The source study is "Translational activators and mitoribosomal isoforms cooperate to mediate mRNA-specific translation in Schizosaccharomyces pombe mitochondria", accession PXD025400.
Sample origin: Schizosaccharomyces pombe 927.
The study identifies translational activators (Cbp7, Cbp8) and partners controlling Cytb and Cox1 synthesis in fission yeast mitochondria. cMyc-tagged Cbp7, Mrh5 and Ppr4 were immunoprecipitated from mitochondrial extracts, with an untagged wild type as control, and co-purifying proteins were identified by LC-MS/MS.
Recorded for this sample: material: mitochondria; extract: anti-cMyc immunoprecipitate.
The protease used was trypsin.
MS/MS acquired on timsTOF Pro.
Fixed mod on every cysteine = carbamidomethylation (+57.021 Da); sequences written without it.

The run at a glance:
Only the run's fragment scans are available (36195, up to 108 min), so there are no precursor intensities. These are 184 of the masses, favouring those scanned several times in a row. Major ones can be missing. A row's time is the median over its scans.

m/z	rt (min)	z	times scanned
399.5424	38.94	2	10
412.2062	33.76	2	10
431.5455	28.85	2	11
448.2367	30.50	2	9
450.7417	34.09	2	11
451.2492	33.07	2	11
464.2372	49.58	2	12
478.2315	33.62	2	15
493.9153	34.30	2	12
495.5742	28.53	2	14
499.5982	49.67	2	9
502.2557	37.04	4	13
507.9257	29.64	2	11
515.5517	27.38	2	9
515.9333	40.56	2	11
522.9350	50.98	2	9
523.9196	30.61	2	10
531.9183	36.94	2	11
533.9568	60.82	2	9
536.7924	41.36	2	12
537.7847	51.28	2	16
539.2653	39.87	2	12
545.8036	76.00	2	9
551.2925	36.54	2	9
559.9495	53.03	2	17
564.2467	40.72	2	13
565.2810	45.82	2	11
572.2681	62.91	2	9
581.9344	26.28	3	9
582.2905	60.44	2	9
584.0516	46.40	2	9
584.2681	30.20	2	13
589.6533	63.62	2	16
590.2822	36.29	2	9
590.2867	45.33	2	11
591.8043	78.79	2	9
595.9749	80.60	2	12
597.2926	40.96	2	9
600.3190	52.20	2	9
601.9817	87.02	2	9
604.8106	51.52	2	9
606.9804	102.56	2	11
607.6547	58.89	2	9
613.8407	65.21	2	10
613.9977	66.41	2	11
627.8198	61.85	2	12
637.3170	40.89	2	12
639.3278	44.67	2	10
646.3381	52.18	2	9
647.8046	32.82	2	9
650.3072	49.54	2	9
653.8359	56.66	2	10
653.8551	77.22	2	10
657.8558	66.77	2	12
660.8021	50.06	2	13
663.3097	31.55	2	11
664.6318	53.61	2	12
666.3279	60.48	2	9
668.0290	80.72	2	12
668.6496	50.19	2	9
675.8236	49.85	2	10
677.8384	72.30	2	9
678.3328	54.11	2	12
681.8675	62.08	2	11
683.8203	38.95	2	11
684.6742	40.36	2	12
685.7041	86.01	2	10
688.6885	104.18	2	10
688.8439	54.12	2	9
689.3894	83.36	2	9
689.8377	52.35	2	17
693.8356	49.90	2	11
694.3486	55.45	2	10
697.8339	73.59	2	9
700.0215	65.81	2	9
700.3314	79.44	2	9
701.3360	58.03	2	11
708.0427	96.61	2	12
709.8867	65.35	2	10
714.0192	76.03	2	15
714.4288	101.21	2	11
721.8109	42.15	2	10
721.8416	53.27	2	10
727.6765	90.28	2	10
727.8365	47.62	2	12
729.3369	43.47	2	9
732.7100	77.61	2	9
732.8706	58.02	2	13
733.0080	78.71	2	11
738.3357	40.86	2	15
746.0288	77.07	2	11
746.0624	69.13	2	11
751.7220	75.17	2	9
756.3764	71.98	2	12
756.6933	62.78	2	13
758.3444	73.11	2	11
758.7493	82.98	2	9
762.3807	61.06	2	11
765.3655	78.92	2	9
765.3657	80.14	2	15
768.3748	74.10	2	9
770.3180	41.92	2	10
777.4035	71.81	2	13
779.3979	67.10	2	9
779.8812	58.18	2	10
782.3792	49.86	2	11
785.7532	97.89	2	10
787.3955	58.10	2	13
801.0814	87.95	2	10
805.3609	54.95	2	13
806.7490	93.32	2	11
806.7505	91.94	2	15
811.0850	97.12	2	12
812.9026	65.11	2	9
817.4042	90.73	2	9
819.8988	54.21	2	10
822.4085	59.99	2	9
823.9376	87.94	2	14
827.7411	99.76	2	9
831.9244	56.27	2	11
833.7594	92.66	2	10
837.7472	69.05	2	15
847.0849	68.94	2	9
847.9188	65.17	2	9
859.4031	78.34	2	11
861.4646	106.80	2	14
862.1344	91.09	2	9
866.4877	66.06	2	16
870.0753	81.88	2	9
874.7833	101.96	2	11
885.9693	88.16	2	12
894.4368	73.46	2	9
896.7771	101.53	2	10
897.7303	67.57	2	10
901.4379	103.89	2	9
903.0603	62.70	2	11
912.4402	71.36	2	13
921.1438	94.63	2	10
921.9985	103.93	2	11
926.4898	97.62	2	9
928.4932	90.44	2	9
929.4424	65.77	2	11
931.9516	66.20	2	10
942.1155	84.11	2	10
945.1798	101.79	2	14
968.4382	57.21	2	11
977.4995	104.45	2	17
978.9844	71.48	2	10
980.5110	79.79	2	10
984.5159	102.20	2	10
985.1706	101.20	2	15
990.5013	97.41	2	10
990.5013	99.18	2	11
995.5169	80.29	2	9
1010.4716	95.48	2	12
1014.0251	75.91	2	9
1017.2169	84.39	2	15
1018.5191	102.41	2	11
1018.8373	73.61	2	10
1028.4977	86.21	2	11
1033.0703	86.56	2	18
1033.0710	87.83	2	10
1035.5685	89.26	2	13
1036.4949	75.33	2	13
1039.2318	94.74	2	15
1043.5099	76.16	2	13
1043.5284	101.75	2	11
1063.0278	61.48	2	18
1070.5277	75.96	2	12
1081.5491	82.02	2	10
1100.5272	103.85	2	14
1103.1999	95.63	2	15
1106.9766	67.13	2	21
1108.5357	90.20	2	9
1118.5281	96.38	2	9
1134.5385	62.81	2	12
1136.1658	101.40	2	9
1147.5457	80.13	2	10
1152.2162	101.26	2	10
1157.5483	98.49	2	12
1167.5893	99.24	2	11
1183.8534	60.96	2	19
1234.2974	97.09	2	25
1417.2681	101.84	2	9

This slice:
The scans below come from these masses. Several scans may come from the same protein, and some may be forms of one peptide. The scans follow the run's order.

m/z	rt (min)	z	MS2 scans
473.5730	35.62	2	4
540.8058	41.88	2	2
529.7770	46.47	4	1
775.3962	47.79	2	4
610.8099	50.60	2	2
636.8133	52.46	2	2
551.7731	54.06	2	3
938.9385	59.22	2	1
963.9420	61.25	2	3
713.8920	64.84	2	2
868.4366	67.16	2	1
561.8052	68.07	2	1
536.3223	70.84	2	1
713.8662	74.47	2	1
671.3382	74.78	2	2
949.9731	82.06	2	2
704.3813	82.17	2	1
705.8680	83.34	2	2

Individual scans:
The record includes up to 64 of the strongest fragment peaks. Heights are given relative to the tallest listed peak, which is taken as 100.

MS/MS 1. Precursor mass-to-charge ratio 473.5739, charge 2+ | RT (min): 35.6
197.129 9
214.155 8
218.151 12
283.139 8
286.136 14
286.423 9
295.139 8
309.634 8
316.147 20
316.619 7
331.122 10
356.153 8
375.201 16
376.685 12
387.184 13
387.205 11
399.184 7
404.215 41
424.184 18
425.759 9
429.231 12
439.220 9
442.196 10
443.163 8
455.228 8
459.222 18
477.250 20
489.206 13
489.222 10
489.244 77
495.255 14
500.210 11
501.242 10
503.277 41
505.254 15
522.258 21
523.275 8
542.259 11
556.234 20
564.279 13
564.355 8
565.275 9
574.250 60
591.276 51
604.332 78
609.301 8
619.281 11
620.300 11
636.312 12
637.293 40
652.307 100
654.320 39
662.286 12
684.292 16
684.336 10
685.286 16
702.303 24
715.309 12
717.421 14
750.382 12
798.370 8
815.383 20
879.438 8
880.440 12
Fragment matches: none
Shortlist: unidentified

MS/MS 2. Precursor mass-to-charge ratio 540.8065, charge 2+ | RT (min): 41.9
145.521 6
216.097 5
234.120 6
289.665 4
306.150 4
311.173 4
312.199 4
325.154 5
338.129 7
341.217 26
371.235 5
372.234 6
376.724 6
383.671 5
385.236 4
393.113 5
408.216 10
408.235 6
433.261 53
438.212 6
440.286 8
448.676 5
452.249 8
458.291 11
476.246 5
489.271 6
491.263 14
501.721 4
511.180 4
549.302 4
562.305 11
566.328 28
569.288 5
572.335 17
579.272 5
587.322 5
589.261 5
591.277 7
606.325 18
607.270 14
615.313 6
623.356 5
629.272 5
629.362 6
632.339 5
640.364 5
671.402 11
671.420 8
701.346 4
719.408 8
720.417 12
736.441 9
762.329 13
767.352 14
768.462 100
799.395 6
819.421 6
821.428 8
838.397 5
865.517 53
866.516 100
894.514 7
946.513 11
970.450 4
Fragment matches:
b2	216.097
PVN internal	311.173
y8^2	433.261
y4-H2O	440.286
y4	458.291
b5-H2O	491.263
y5	572.335
PPVNPT internal	606.325
y6	671.402
y7	768.462
b8	821.428
y8	865.517
Shortlist:
1. TNPPVNPTIK (99%)
Source protein: Probable Rho-GTPase-activating protein 7 (rga7, O94466)

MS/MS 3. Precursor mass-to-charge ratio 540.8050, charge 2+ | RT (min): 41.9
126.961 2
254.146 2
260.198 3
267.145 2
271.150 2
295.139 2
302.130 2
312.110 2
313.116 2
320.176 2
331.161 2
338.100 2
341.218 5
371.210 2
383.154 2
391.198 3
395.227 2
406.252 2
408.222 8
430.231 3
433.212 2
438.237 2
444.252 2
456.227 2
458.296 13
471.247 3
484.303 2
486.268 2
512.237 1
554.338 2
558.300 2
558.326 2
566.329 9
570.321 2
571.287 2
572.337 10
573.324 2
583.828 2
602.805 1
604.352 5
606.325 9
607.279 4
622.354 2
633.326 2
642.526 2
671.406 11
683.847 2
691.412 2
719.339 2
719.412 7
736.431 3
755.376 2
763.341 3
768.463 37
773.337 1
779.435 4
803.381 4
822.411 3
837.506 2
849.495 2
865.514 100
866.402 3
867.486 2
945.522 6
The same precursor as scan 2 and at about the same time. Recurring here: scan 2's y4, y5, y6, y7 and y8.
Fragment matches:
y2	260.198
b3-H2O	295.139
NPPV internal	408.222
y4	458.296
y5-H2O	554.338
y5	572.337
PPVNPT internal	606.325
PVNPTI internal	622.354
y6	671.406
y7	768.463
y8	865.514
Shortlist:
1. TNPPVNPTIK (99%)
Source protein: Probable Rho-GTPase-activating protein 7 (rga7, O94466)

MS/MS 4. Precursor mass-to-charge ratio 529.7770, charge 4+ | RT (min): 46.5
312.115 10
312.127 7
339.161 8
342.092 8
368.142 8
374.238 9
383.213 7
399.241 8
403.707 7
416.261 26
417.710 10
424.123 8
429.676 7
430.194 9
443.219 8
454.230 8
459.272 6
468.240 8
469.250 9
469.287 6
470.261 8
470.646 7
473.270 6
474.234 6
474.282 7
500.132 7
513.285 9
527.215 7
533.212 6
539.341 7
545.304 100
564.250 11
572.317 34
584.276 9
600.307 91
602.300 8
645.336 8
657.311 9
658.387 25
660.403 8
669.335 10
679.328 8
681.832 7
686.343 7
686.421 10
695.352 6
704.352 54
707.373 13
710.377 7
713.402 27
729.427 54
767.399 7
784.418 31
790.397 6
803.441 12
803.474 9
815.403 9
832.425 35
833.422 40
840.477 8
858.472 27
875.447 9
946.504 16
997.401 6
Fragment matches: none
Shortlist: no reliable match
Some peaks fit a peptide that may have been co-isolated: EAEAIEAAVR [z=2] - y4 416.261, y5 545.304, y6 658.387, y7 729.427, y8 858.472

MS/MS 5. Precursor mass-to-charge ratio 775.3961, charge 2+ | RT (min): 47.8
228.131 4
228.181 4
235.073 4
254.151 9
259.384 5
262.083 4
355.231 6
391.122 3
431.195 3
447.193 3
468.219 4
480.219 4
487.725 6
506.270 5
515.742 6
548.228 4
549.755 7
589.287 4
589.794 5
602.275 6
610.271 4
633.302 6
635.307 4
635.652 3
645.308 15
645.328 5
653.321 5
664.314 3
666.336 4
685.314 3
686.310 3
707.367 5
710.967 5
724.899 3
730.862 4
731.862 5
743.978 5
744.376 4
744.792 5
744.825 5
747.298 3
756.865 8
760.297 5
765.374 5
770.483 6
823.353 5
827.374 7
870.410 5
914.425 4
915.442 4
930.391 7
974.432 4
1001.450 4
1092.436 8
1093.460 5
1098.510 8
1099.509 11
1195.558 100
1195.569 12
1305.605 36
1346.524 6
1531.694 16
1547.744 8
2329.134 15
Fragment matches:
b3	355.231
y12^2	549.755
y7-H2O	589.287
y8	664.314
y9	827.374
y10	914.425
y11	1001.450
y12	1098.510
y13	1195.558
y14-H2O	1305.605
Shortlist:
1. IIQPPSSYGTGSSAGK (90%)
Source protein: Probable Rho-GTPase-activating protein 7 (rga7, O94466)

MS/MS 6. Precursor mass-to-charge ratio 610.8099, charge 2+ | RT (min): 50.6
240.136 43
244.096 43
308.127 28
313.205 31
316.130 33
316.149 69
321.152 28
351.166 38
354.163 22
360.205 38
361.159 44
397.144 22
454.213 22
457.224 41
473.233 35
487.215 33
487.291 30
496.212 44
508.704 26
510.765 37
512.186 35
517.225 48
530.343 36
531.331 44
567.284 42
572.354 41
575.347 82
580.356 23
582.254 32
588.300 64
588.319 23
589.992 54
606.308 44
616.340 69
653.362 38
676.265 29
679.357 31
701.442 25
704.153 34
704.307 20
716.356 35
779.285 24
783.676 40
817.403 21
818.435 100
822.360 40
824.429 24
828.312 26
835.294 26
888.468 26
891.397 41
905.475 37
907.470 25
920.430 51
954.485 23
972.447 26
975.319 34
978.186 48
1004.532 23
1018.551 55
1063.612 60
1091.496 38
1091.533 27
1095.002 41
Fragment matches:
b3	316.149
b5	517.225
y10^2	567.284
y5	575.347
y7	818.435
y8	905.475
y9	1018.551
Shortlist:
1. SDLSNETISVR (99%)
Source protein: Probable endonuclease C19F8.04c (SPBC19F8.04c, O60168)

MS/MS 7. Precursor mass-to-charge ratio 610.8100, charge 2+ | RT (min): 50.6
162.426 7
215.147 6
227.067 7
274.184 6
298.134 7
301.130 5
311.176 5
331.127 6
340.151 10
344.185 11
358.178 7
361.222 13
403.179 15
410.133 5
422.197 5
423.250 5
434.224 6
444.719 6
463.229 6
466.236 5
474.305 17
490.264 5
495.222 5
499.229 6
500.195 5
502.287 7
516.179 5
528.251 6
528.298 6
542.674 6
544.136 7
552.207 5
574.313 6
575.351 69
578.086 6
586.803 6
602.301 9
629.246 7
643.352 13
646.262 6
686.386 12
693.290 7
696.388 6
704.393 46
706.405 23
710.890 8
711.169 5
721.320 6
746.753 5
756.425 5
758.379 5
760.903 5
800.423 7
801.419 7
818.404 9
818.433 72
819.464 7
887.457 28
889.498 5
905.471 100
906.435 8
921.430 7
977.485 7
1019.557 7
Same precursor as scan 6 and at about the same time. Recurring here: that scan's y5, y7 and y8.
Fragment matches:
y2	274.184
b3-H2O	298.134
SNE internal	331.127
y6-NH3^2	344.185
y3	361.222
b4	403.179
y8-NH3^2	444.719
y4	474.305
b5-NH3	500.195
y5	575.351
prec-NH3^2	602.301
b6-NH3	629.246
b6	646.262
y6-H2O	686.386
y6	704.393
y7-H2O	800.423
y7-NH3	801.419
y7	818.433
y8-H2O	887.457
y8	905.471
Shortlist:
1. SDLSNETISVR (99%)
Source protein: Probable endonuclease C19F8.04c (SPBC19F8.04c, O60168)

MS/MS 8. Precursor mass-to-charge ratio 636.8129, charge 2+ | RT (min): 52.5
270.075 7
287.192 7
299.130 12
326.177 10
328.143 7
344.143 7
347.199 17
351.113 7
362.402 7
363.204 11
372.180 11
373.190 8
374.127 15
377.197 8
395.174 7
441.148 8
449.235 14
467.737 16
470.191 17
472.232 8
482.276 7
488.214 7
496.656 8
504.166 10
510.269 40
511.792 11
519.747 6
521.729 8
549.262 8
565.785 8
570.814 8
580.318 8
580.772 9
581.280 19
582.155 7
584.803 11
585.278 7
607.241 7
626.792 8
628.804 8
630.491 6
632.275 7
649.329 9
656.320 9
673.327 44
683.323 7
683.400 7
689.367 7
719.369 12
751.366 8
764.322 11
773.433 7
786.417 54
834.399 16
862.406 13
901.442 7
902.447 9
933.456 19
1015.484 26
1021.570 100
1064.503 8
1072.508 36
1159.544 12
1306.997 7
Fragment matches:
y3	347.199
b5-NH3	470.191
y4	510.269
y5	673.327
y6	786.417
y7	901.442
y8	1015.484
y9	1072.508
y10	1159.544
Shortlist:
1. LSGNDIYYTAR (99%)
Source protein: ADP-ribosylation factor guanine nucleotide-exchange factor sec71 (sec71, Q9UT02)

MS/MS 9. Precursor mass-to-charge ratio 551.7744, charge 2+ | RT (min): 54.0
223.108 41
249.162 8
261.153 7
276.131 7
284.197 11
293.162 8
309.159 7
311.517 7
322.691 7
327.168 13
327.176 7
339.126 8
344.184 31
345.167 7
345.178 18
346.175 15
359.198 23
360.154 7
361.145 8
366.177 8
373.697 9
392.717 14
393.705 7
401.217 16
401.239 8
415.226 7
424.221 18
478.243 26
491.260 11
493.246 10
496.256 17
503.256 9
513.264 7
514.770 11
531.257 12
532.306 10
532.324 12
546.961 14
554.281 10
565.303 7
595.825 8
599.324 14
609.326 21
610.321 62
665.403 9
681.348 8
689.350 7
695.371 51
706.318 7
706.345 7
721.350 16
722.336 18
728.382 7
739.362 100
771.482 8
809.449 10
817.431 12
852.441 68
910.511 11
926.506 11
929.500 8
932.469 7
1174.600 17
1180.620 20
Fragment matches:
a2	223.108
LET internal	344.184
y3-NH3	345.178
b3-H2O	346.175
y4-H2O	491.260
y5	610.321
y6-H2O	721.350
y6-NH3	722.336
y6	739.362
y7	852.441
Shortlist:
1. SYLETFQSK (90%)
Source protein: Probable Rho-GTPase-activating protein 7 (rga7, O94466)

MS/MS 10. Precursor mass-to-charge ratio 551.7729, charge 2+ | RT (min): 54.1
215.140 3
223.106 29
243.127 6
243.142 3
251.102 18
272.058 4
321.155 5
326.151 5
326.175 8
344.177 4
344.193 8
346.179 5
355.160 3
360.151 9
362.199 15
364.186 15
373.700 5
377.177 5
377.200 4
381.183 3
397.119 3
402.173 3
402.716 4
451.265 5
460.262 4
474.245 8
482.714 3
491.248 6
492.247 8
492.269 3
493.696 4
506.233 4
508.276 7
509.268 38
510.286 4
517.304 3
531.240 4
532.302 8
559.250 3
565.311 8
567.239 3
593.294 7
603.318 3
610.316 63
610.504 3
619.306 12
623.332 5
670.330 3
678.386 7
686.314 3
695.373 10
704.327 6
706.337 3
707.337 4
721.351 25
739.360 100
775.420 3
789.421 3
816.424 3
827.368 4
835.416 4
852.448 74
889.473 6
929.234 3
The same precursor as scan 9 and at about the same time. The peaks in common include that scan's y5, y6 and y7.
Fragment matches:
a2	223.106
b2	251.102
y3-H2O	344.193
b3-H2O	346.179
y3	362.199
b3	364.186
LETF internal	491.248
y4-NH3	492.247
y4	509.268
y5-NH3	593.294
y5	610.316
y6-H2O	721.351
y6	739.360
y7-NH3	835.416
y7	852.448
Shortlist:
1. SYLETFQSK (99%)
Source protein: Probable Rho-GTPase-activating protein 7 (rga7, O94466)

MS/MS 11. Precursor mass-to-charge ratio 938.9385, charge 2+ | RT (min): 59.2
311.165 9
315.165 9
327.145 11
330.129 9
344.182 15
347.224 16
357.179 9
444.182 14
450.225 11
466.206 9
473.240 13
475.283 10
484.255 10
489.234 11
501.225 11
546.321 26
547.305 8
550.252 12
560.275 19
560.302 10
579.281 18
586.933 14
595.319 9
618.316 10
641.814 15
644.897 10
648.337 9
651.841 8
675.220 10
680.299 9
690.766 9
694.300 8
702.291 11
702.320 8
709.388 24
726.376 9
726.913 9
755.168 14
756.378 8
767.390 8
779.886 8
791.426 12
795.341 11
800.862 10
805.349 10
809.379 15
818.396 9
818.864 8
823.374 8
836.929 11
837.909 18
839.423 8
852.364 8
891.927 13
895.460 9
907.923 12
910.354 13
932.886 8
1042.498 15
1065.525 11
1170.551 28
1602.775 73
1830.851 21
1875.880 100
Fragment matches:
b3	344.182
y3	347.224
y4	475.283
b4-H2O	489.234
y5	546.321
b5-H2O	560.275
y6	709.388
y10	1170.551
Shortlist:
1. ELTYAEEGQM[Oxidation]YAQVTK (90%)
Source protein: Eukaryotic translation initiation factor 1A (tif11, P55877)

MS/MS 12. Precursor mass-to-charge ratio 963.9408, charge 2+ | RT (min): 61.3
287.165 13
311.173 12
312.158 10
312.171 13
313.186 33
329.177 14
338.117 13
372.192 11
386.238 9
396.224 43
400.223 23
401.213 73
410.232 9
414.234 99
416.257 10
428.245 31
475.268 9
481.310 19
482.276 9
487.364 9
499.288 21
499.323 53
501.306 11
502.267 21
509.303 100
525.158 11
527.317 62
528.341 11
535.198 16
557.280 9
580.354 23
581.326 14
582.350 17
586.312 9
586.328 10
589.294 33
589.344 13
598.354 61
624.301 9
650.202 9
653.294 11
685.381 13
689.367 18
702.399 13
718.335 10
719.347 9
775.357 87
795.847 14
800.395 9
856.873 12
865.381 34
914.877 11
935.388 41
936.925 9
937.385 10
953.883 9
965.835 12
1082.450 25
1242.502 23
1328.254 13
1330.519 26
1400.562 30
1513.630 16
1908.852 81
Fragment matches:
b3	313.186
a4	386.238
b4-H2O	396.224
y3	401.213
b4	414.234
a5	499.323
y4	502.267
b5-H2O	509.303
CFCG internal	525.158
b5	527.317
b6-NH3	581.326
y5	589.294
b6	598.354
b7	685.381
y6	718.335
y7	775.357
y8	935.388
y9	1082.450
y10	1242.502
y12	1400.562
y13	1513.630
Shortlist:
1. VVNTIASCFCGESTPER (99%)
Source protein: ADP-ribosylation factor guanine nucleotide-exchange factor sec71 (sec71, Q9UT02)

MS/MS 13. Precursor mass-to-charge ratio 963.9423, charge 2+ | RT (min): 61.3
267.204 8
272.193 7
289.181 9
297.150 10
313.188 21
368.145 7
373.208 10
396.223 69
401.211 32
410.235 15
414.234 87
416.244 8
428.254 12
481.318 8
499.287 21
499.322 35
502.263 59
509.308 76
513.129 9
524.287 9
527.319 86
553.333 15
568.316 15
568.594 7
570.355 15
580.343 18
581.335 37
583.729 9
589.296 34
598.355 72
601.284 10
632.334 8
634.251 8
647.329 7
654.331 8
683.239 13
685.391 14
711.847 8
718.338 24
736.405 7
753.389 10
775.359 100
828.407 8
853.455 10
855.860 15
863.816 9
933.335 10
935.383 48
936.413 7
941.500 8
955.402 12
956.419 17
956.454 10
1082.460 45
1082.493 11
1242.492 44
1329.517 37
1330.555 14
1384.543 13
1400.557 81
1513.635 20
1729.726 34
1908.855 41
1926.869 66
The same precursor as scan 12 and at about the same time. Recurring here: that scan's y5, y6, y7, y8, y9, y10, y12 and y13.
Fragment matches:
b3	313.188
TIAS internal	373.208
b4-H2O	396.223
y3	401.211
b4	414.234
VNTI internal	428.254
a5	499.322
y4	502.263
b5-H2O	509.308
b5	527.319
b6-H2O	580.343
b6-NH3	581.335
y5	589.296
b6	598.355
b7	685.391
y6	718.338
y7	775.359
y15-H2O^2	855.860
y8	935.383
y9	1082.460
y10	1242.492
y11	1329.517
y12	1400.557
y13	1513.635
prec	1926.869
Shortlist:
1. VVNTIASCFCGESTPER (99%)
Source protein: ADP-ribosylation factor guanine nucleotide-exchange factor sec71 (sec71, Q9UT02)

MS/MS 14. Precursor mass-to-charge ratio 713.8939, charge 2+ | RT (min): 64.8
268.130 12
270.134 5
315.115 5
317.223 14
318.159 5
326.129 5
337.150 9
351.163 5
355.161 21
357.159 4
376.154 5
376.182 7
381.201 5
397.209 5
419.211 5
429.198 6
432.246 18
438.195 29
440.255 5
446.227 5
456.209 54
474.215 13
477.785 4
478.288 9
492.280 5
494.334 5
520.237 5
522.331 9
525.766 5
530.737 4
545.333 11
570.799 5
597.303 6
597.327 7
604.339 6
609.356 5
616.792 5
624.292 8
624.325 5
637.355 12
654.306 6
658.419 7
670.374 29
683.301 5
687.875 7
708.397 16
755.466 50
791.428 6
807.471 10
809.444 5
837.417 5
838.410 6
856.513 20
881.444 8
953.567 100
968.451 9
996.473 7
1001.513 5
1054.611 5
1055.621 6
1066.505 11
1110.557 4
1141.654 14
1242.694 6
Fragment matches:
b3-H2O	268.130
y3	317.223
b4-H2O	355.161
TPTP internal	397.209
y4	432.246
a5	446.227
b5-H2O	456.209
b5	474.215
PTPLI internal	522.331
y5	545.333
PTPLID internal	637.355
b7-H2O	654.306
y6	658.419
y13^2	670.374
y7	755.466
y8	856.513
y9	953.567
y10	1054.611
y10 iso1	1055.621
b11	1110.557
y11	1141.654
y12	1242.694
Shortlist:
1. SPTSTPTPLIDAVK (99%)
Source protein: ADP-ribosylation factor guanine nucleotide-exchange factor sec71 (sec71, Q9UT02)

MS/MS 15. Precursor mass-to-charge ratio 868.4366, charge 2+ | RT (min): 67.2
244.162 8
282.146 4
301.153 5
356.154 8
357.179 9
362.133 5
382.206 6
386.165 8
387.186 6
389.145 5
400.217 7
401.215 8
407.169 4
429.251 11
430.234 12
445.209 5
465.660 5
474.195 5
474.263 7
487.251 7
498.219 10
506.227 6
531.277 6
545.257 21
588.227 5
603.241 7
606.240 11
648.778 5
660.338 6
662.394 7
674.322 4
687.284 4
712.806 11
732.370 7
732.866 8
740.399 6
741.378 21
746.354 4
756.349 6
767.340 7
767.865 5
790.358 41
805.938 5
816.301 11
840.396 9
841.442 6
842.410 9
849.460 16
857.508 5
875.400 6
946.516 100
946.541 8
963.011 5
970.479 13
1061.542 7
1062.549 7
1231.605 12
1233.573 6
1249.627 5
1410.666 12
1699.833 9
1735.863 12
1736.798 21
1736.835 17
Fragment matches:
a3	244.162
PPS internal	282.146
b4-H2O	382.206
b4	400.217
b5	487.251
y9^2	531.277
y13^2	732.866
y14-NH3^2	767.865
b8	790.358
y7	849.460
y8	946.516
y9	1061.542
y9 iso1	1062.549
y11-H2O	1231.605
y11	1249.627
prec	1735.863
Shortlist:
1. IASQSTSDPPPSFVFR (90%)
Source protein: ADP-ribosylation factor guanine nucleotide-exchange factor sec71 (sec71, Q9UT02)
Probable co-eluting peptide: STMSVNFETPVNADPK [z=2] - b5 506.227, y7 740.399, b7 767.340, y8 841.442, y9 970.479

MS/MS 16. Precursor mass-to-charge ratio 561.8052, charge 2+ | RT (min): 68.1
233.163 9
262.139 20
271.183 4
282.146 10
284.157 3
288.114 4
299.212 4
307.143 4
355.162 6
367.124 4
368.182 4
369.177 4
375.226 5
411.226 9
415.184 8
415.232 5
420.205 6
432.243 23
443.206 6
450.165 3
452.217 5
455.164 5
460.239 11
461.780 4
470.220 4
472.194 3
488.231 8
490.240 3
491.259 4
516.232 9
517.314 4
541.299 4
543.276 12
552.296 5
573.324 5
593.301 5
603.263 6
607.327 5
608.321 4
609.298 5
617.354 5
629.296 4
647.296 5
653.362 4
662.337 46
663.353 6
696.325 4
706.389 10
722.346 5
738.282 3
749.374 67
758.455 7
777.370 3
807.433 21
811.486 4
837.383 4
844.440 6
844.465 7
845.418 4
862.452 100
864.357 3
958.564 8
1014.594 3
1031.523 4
Fragment matches:
a2	233.163
y2	262.139
y3	375.226
EGLD internal	415.184
y4	432.243
y5-H2O	543.276
y6	662.337
y7	749.374
y8-H2O	844.440
y8-NH3	845.418
y8	862.452
Shortlist:
1. FLISTEGLDK (99%)
Source protein: ADP-ribosylation factor guanine nucleotide-exchange factor sec71 (sec71, Q9UT02)

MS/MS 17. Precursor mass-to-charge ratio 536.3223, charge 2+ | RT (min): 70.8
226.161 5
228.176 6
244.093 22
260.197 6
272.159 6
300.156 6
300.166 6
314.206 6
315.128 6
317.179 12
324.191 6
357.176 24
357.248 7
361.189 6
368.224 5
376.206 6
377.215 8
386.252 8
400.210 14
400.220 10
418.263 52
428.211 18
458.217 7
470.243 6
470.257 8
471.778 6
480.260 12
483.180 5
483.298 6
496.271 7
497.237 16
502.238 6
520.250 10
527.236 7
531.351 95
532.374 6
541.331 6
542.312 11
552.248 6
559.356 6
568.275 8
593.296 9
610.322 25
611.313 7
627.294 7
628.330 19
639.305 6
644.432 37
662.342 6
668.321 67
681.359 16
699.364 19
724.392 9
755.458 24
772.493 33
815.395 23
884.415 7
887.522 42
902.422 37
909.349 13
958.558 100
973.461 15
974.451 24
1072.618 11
Fragment matches:
DQ internal	244.093
y2	260.197
a3	272.159
b3	300.156
y3-NH3	314.206
ADQ internal	315.128
DQI internal	357.176
a4	400.220
y4	418.263
b4	428.211
DQII internal	470.257
y5	531.351
y6	644.432
b7-NH3	724.392
y7-NH3	755.458
y7	772.493
y8	887.522
y9	958.558
Shortlist:
1. IADQIISALK (99%)
Source protein: 4,5-DOPA dioxygenase extradiol-like protein (SPBC1709.16c, O74741)
Probable co-eluting peptide: VASFMGFGTR [z=2] - y4 480.260, y6 668.321, y8 902.422, y9 973.461

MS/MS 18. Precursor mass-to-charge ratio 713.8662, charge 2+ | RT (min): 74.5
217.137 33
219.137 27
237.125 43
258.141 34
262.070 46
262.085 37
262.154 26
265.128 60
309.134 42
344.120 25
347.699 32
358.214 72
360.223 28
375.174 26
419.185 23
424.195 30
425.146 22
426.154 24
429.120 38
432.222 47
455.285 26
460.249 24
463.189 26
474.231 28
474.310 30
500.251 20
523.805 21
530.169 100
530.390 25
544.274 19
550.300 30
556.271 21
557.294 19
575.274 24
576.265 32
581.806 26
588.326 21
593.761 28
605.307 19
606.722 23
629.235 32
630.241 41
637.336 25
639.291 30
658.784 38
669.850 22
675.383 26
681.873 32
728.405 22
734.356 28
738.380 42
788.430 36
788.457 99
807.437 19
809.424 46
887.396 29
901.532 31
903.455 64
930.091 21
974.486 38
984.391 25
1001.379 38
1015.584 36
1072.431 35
Fragment matches:
a2	237.125
y3	360.223
y10^2	581.806
y5	588.326
b5	639.291
b6-H2O	734.356
y7	788.457
y8	901.532
y9	1015.584
Shortlist:
1. TYM[Oxidation]NILSDINVK (99%)
Source protein: ADP-ribosylation factor guanine nucleotide-exchange factor sec71 (sec71, Q9UT02)

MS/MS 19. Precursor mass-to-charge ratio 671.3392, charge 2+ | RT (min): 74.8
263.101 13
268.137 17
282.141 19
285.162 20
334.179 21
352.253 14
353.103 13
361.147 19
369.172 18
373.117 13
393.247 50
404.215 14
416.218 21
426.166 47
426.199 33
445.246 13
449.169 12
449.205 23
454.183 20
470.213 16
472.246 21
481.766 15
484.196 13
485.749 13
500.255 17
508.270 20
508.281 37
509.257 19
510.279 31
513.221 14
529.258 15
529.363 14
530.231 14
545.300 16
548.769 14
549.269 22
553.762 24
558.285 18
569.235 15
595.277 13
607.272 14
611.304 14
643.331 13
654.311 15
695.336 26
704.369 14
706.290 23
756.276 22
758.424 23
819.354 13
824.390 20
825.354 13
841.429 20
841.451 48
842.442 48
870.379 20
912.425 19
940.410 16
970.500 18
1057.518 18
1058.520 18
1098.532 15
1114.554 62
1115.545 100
Fragment matches:
GIY internal	334.179
y3	393.247
YDF internal	426.166
GIYD internal	449.205
b5-NH3	484.196
y8^2	485.749
y4	508.281
y9^2	529.258
y10-H2O^2	548.769
y10-NH3^2	549.269
b7-NH3	654.311
y7	841.451
y8	970.500
y9	1057.518
y9 iso1	1058.520
y10	1114.554
Shortlist:
1. NLGSEGIYDFVK (99%)
Source protein: ADP-ribosylation factor guanine nucleotide-exchange factor sec71 (sec71, Q9UT02)

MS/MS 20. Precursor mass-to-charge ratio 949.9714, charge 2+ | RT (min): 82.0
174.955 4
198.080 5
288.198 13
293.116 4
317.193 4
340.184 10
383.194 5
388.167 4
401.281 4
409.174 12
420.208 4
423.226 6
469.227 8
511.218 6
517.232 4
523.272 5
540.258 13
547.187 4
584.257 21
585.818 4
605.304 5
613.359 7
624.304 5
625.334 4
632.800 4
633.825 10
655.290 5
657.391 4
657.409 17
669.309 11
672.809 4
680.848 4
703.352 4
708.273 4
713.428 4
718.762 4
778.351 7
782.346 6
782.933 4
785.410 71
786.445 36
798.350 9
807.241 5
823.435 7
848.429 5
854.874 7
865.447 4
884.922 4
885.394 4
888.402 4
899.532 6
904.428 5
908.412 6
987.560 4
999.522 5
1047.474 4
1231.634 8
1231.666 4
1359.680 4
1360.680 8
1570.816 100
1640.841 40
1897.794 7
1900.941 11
Fragment matches:
y2	288.198
PLE internal	340.184
y3	401.281
b4-H2O	409.174
PLEE internal	469.227
b5	540.258
PLEED internal	584.257
y5	657.409
b6	669.309
y13^2	785.410
y6	786.445
b7	798.350
y7	899.532
y11	1359.680
y14	1640.841
Shortlist:
1. EEAPLEEDSLEQQLLR (99%)
Source protein: ADP-ribosylation factor guanine nucleotide-exchange factor sec71 (sec71, Q9UT02)

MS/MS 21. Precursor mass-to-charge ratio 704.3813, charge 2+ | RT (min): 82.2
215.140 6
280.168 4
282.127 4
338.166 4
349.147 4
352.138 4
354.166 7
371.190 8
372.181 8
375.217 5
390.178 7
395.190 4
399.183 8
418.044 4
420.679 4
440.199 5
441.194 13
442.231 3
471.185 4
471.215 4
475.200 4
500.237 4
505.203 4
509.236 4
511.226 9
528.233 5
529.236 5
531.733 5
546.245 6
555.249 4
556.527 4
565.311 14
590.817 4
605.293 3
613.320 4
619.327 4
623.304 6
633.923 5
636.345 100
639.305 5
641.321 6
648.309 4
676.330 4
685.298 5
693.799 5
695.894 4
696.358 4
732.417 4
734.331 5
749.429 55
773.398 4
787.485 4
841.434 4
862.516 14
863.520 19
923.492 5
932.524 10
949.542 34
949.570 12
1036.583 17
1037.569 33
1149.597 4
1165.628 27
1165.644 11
Fragment matches:
a2	215.140
b3-H2O	354.166
b3	372.181
y6^2	375.217
b4-H2O	441.194
b5-H2O	528.233
b5	546.245
y4	565.311
y5-NH3	619.327
y5	636.345
b6-H2O	641.321
y6-NH3	732.417
y6	749.429
y7	862.516
y8-NH3	932.524
y8	949.542
y9	1036.583
y10	1165.628
Shortlist:
1. EIESSLIANYLR (99%)
Source protein: Probable Rho-GTPase-activating protein 7 (rga7, O94466)

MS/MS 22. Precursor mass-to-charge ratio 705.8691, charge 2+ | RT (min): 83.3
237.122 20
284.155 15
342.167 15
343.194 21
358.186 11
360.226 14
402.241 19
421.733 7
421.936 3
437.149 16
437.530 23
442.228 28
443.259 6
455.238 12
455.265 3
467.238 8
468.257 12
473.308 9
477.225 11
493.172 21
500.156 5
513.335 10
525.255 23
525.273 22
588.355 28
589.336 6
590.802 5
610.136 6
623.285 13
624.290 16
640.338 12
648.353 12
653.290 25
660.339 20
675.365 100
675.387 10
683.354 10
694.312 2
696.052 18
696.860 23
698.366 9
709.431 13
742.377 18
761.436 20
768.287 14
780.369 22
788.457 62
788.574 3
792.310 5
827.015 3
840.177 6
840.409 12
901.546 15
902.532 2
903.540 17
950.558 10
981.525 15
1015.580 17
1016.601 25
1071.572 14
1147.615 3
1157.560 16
Compared with scan 18, the neutral mass is about 15.99 Da lighter. Recurring here: that scan's y3, y7, y8 and y9. Shifted by that mass: scan 18's b5 to 623.285.
Fragment matches:
a2	237.122
y3-NH3	343.194
y3	360.226
DINV internal	442.228
y4	473.308
b4-NH3	493.172
b5	623.285
y6	675.365
prec-H2O^2	696.860
y7	788.457
y8	901.546
y9	1015.580
Shortlist:
1. TYMNILSDINVK (99%)
Source protein: ADP-ribosylation factor guanine nucleotide-exchange factor sec71 (sec71, Q9UT02)

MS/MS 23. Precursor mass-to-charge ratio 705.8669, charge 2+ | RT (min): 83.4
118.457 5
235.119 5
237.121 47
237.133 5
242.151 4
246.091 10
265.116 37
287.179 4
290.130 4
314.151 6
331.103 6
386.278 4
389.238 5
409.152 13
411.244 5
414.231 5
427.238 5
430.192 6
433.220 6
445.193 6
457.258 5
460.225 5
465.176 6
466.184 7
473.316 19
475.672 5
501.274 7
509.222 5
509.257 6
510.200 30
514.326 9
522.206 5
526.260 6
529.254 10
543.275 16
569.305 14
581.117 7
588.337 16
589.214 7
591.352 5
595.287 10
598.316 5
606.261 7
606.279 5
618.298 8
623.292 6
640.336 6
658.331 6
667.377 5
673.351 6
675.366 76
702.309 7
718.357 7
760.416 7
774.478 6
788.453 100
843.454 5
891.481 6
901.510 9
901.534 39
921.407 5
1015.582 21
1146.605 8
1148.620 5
Same precursor as scan 22 and at about the same time. Shared peaks include scan 22's b5, y4, y6, y7, y8 and y9.
Fragment matches:
a2	237.121
MN internal	246.091
b2	265.116
YMN internal	409.152
SDIN internal	430.192
y4	473.316
b4	510.200
y5	588.337
a5	595.287
b5-NH3	606.261
b5	623.292
y6-NH3	658.331
y6	675.366
b6-H2O	718.357
y7	788.453
y8	901.534
b8-NH3	921.407
y9	1015.582
y10	1146.605
Shortlist:
1. TYMNILSDINVK (99%)
Source protein: ADP-ribosylation factor guanine nucleotide-exchange factor sec71 (sec71, Q9UT02)

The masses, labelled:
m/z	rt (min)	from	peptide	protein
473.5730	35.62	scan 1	unknown	-
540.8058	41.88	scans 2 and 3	TNPPVNPTIK	rga7
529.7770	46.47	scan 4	unknown	-
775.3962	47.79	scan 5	IIQPPSSYGTGSSAGK	rga7
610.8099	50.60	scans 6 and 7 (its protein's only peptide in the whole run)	SDLSNETISVR	SPBC19F8.04c (rests on one peptide)
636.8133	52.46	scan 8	LSGNDIYYTAR	sec71
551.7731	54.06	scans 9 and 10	SYLETFQSK	rga7
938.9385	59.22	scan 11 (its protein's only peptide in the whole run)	ELTYAEEGQM[Oxidation]YAQVTK	tif11 (rests on one peptide)
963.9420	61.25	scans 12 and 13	VVNTIASCFCGESTPER	sec71
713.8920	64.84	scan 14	SPTSTPTPLIDAVK	sec71
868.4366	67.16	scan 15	IASQSTSDPPPSFVFR	sec71
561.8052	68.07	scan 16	FLISTEGLDK	sec71
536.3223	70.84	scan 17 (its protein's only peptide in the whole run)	IADQIISALK	SPBC1709.16c (rests on one peptide)
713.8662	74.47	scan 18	TYM[Oxidation]NILSDINVK	sec71
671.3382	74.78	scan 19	NLGSEGIYDFVK	sec71
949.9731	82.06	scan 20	EEAPLEEDSLEQQLLR	sec71
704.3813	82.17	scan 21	EIESSLIANYLR	rga7
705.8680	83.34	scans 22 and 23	TYMNILSDINVK	sec71

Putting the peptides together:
- Scans 2, 3, 5, 9, 10 and 21: 4 peptides of Probable Rho-GTPase-activating protein 7 (rga7, O94466). These scans cover residues 86-94, 256-267 and 333-358 of its 695 residues.
- Scans 8, 12, 13, 14, 15, 16, 18, 19, 20, 22 and 23: 8 peptides of ADP-ribosylation factor guanine nucleotide-exchange factor sec71 (sec71, Q9UT02). These scans cover residues 224-240, 359-374, 420-431, 434-447, 555-570, 738-747, 953-963 and 1159-1170 of its 1811 residues.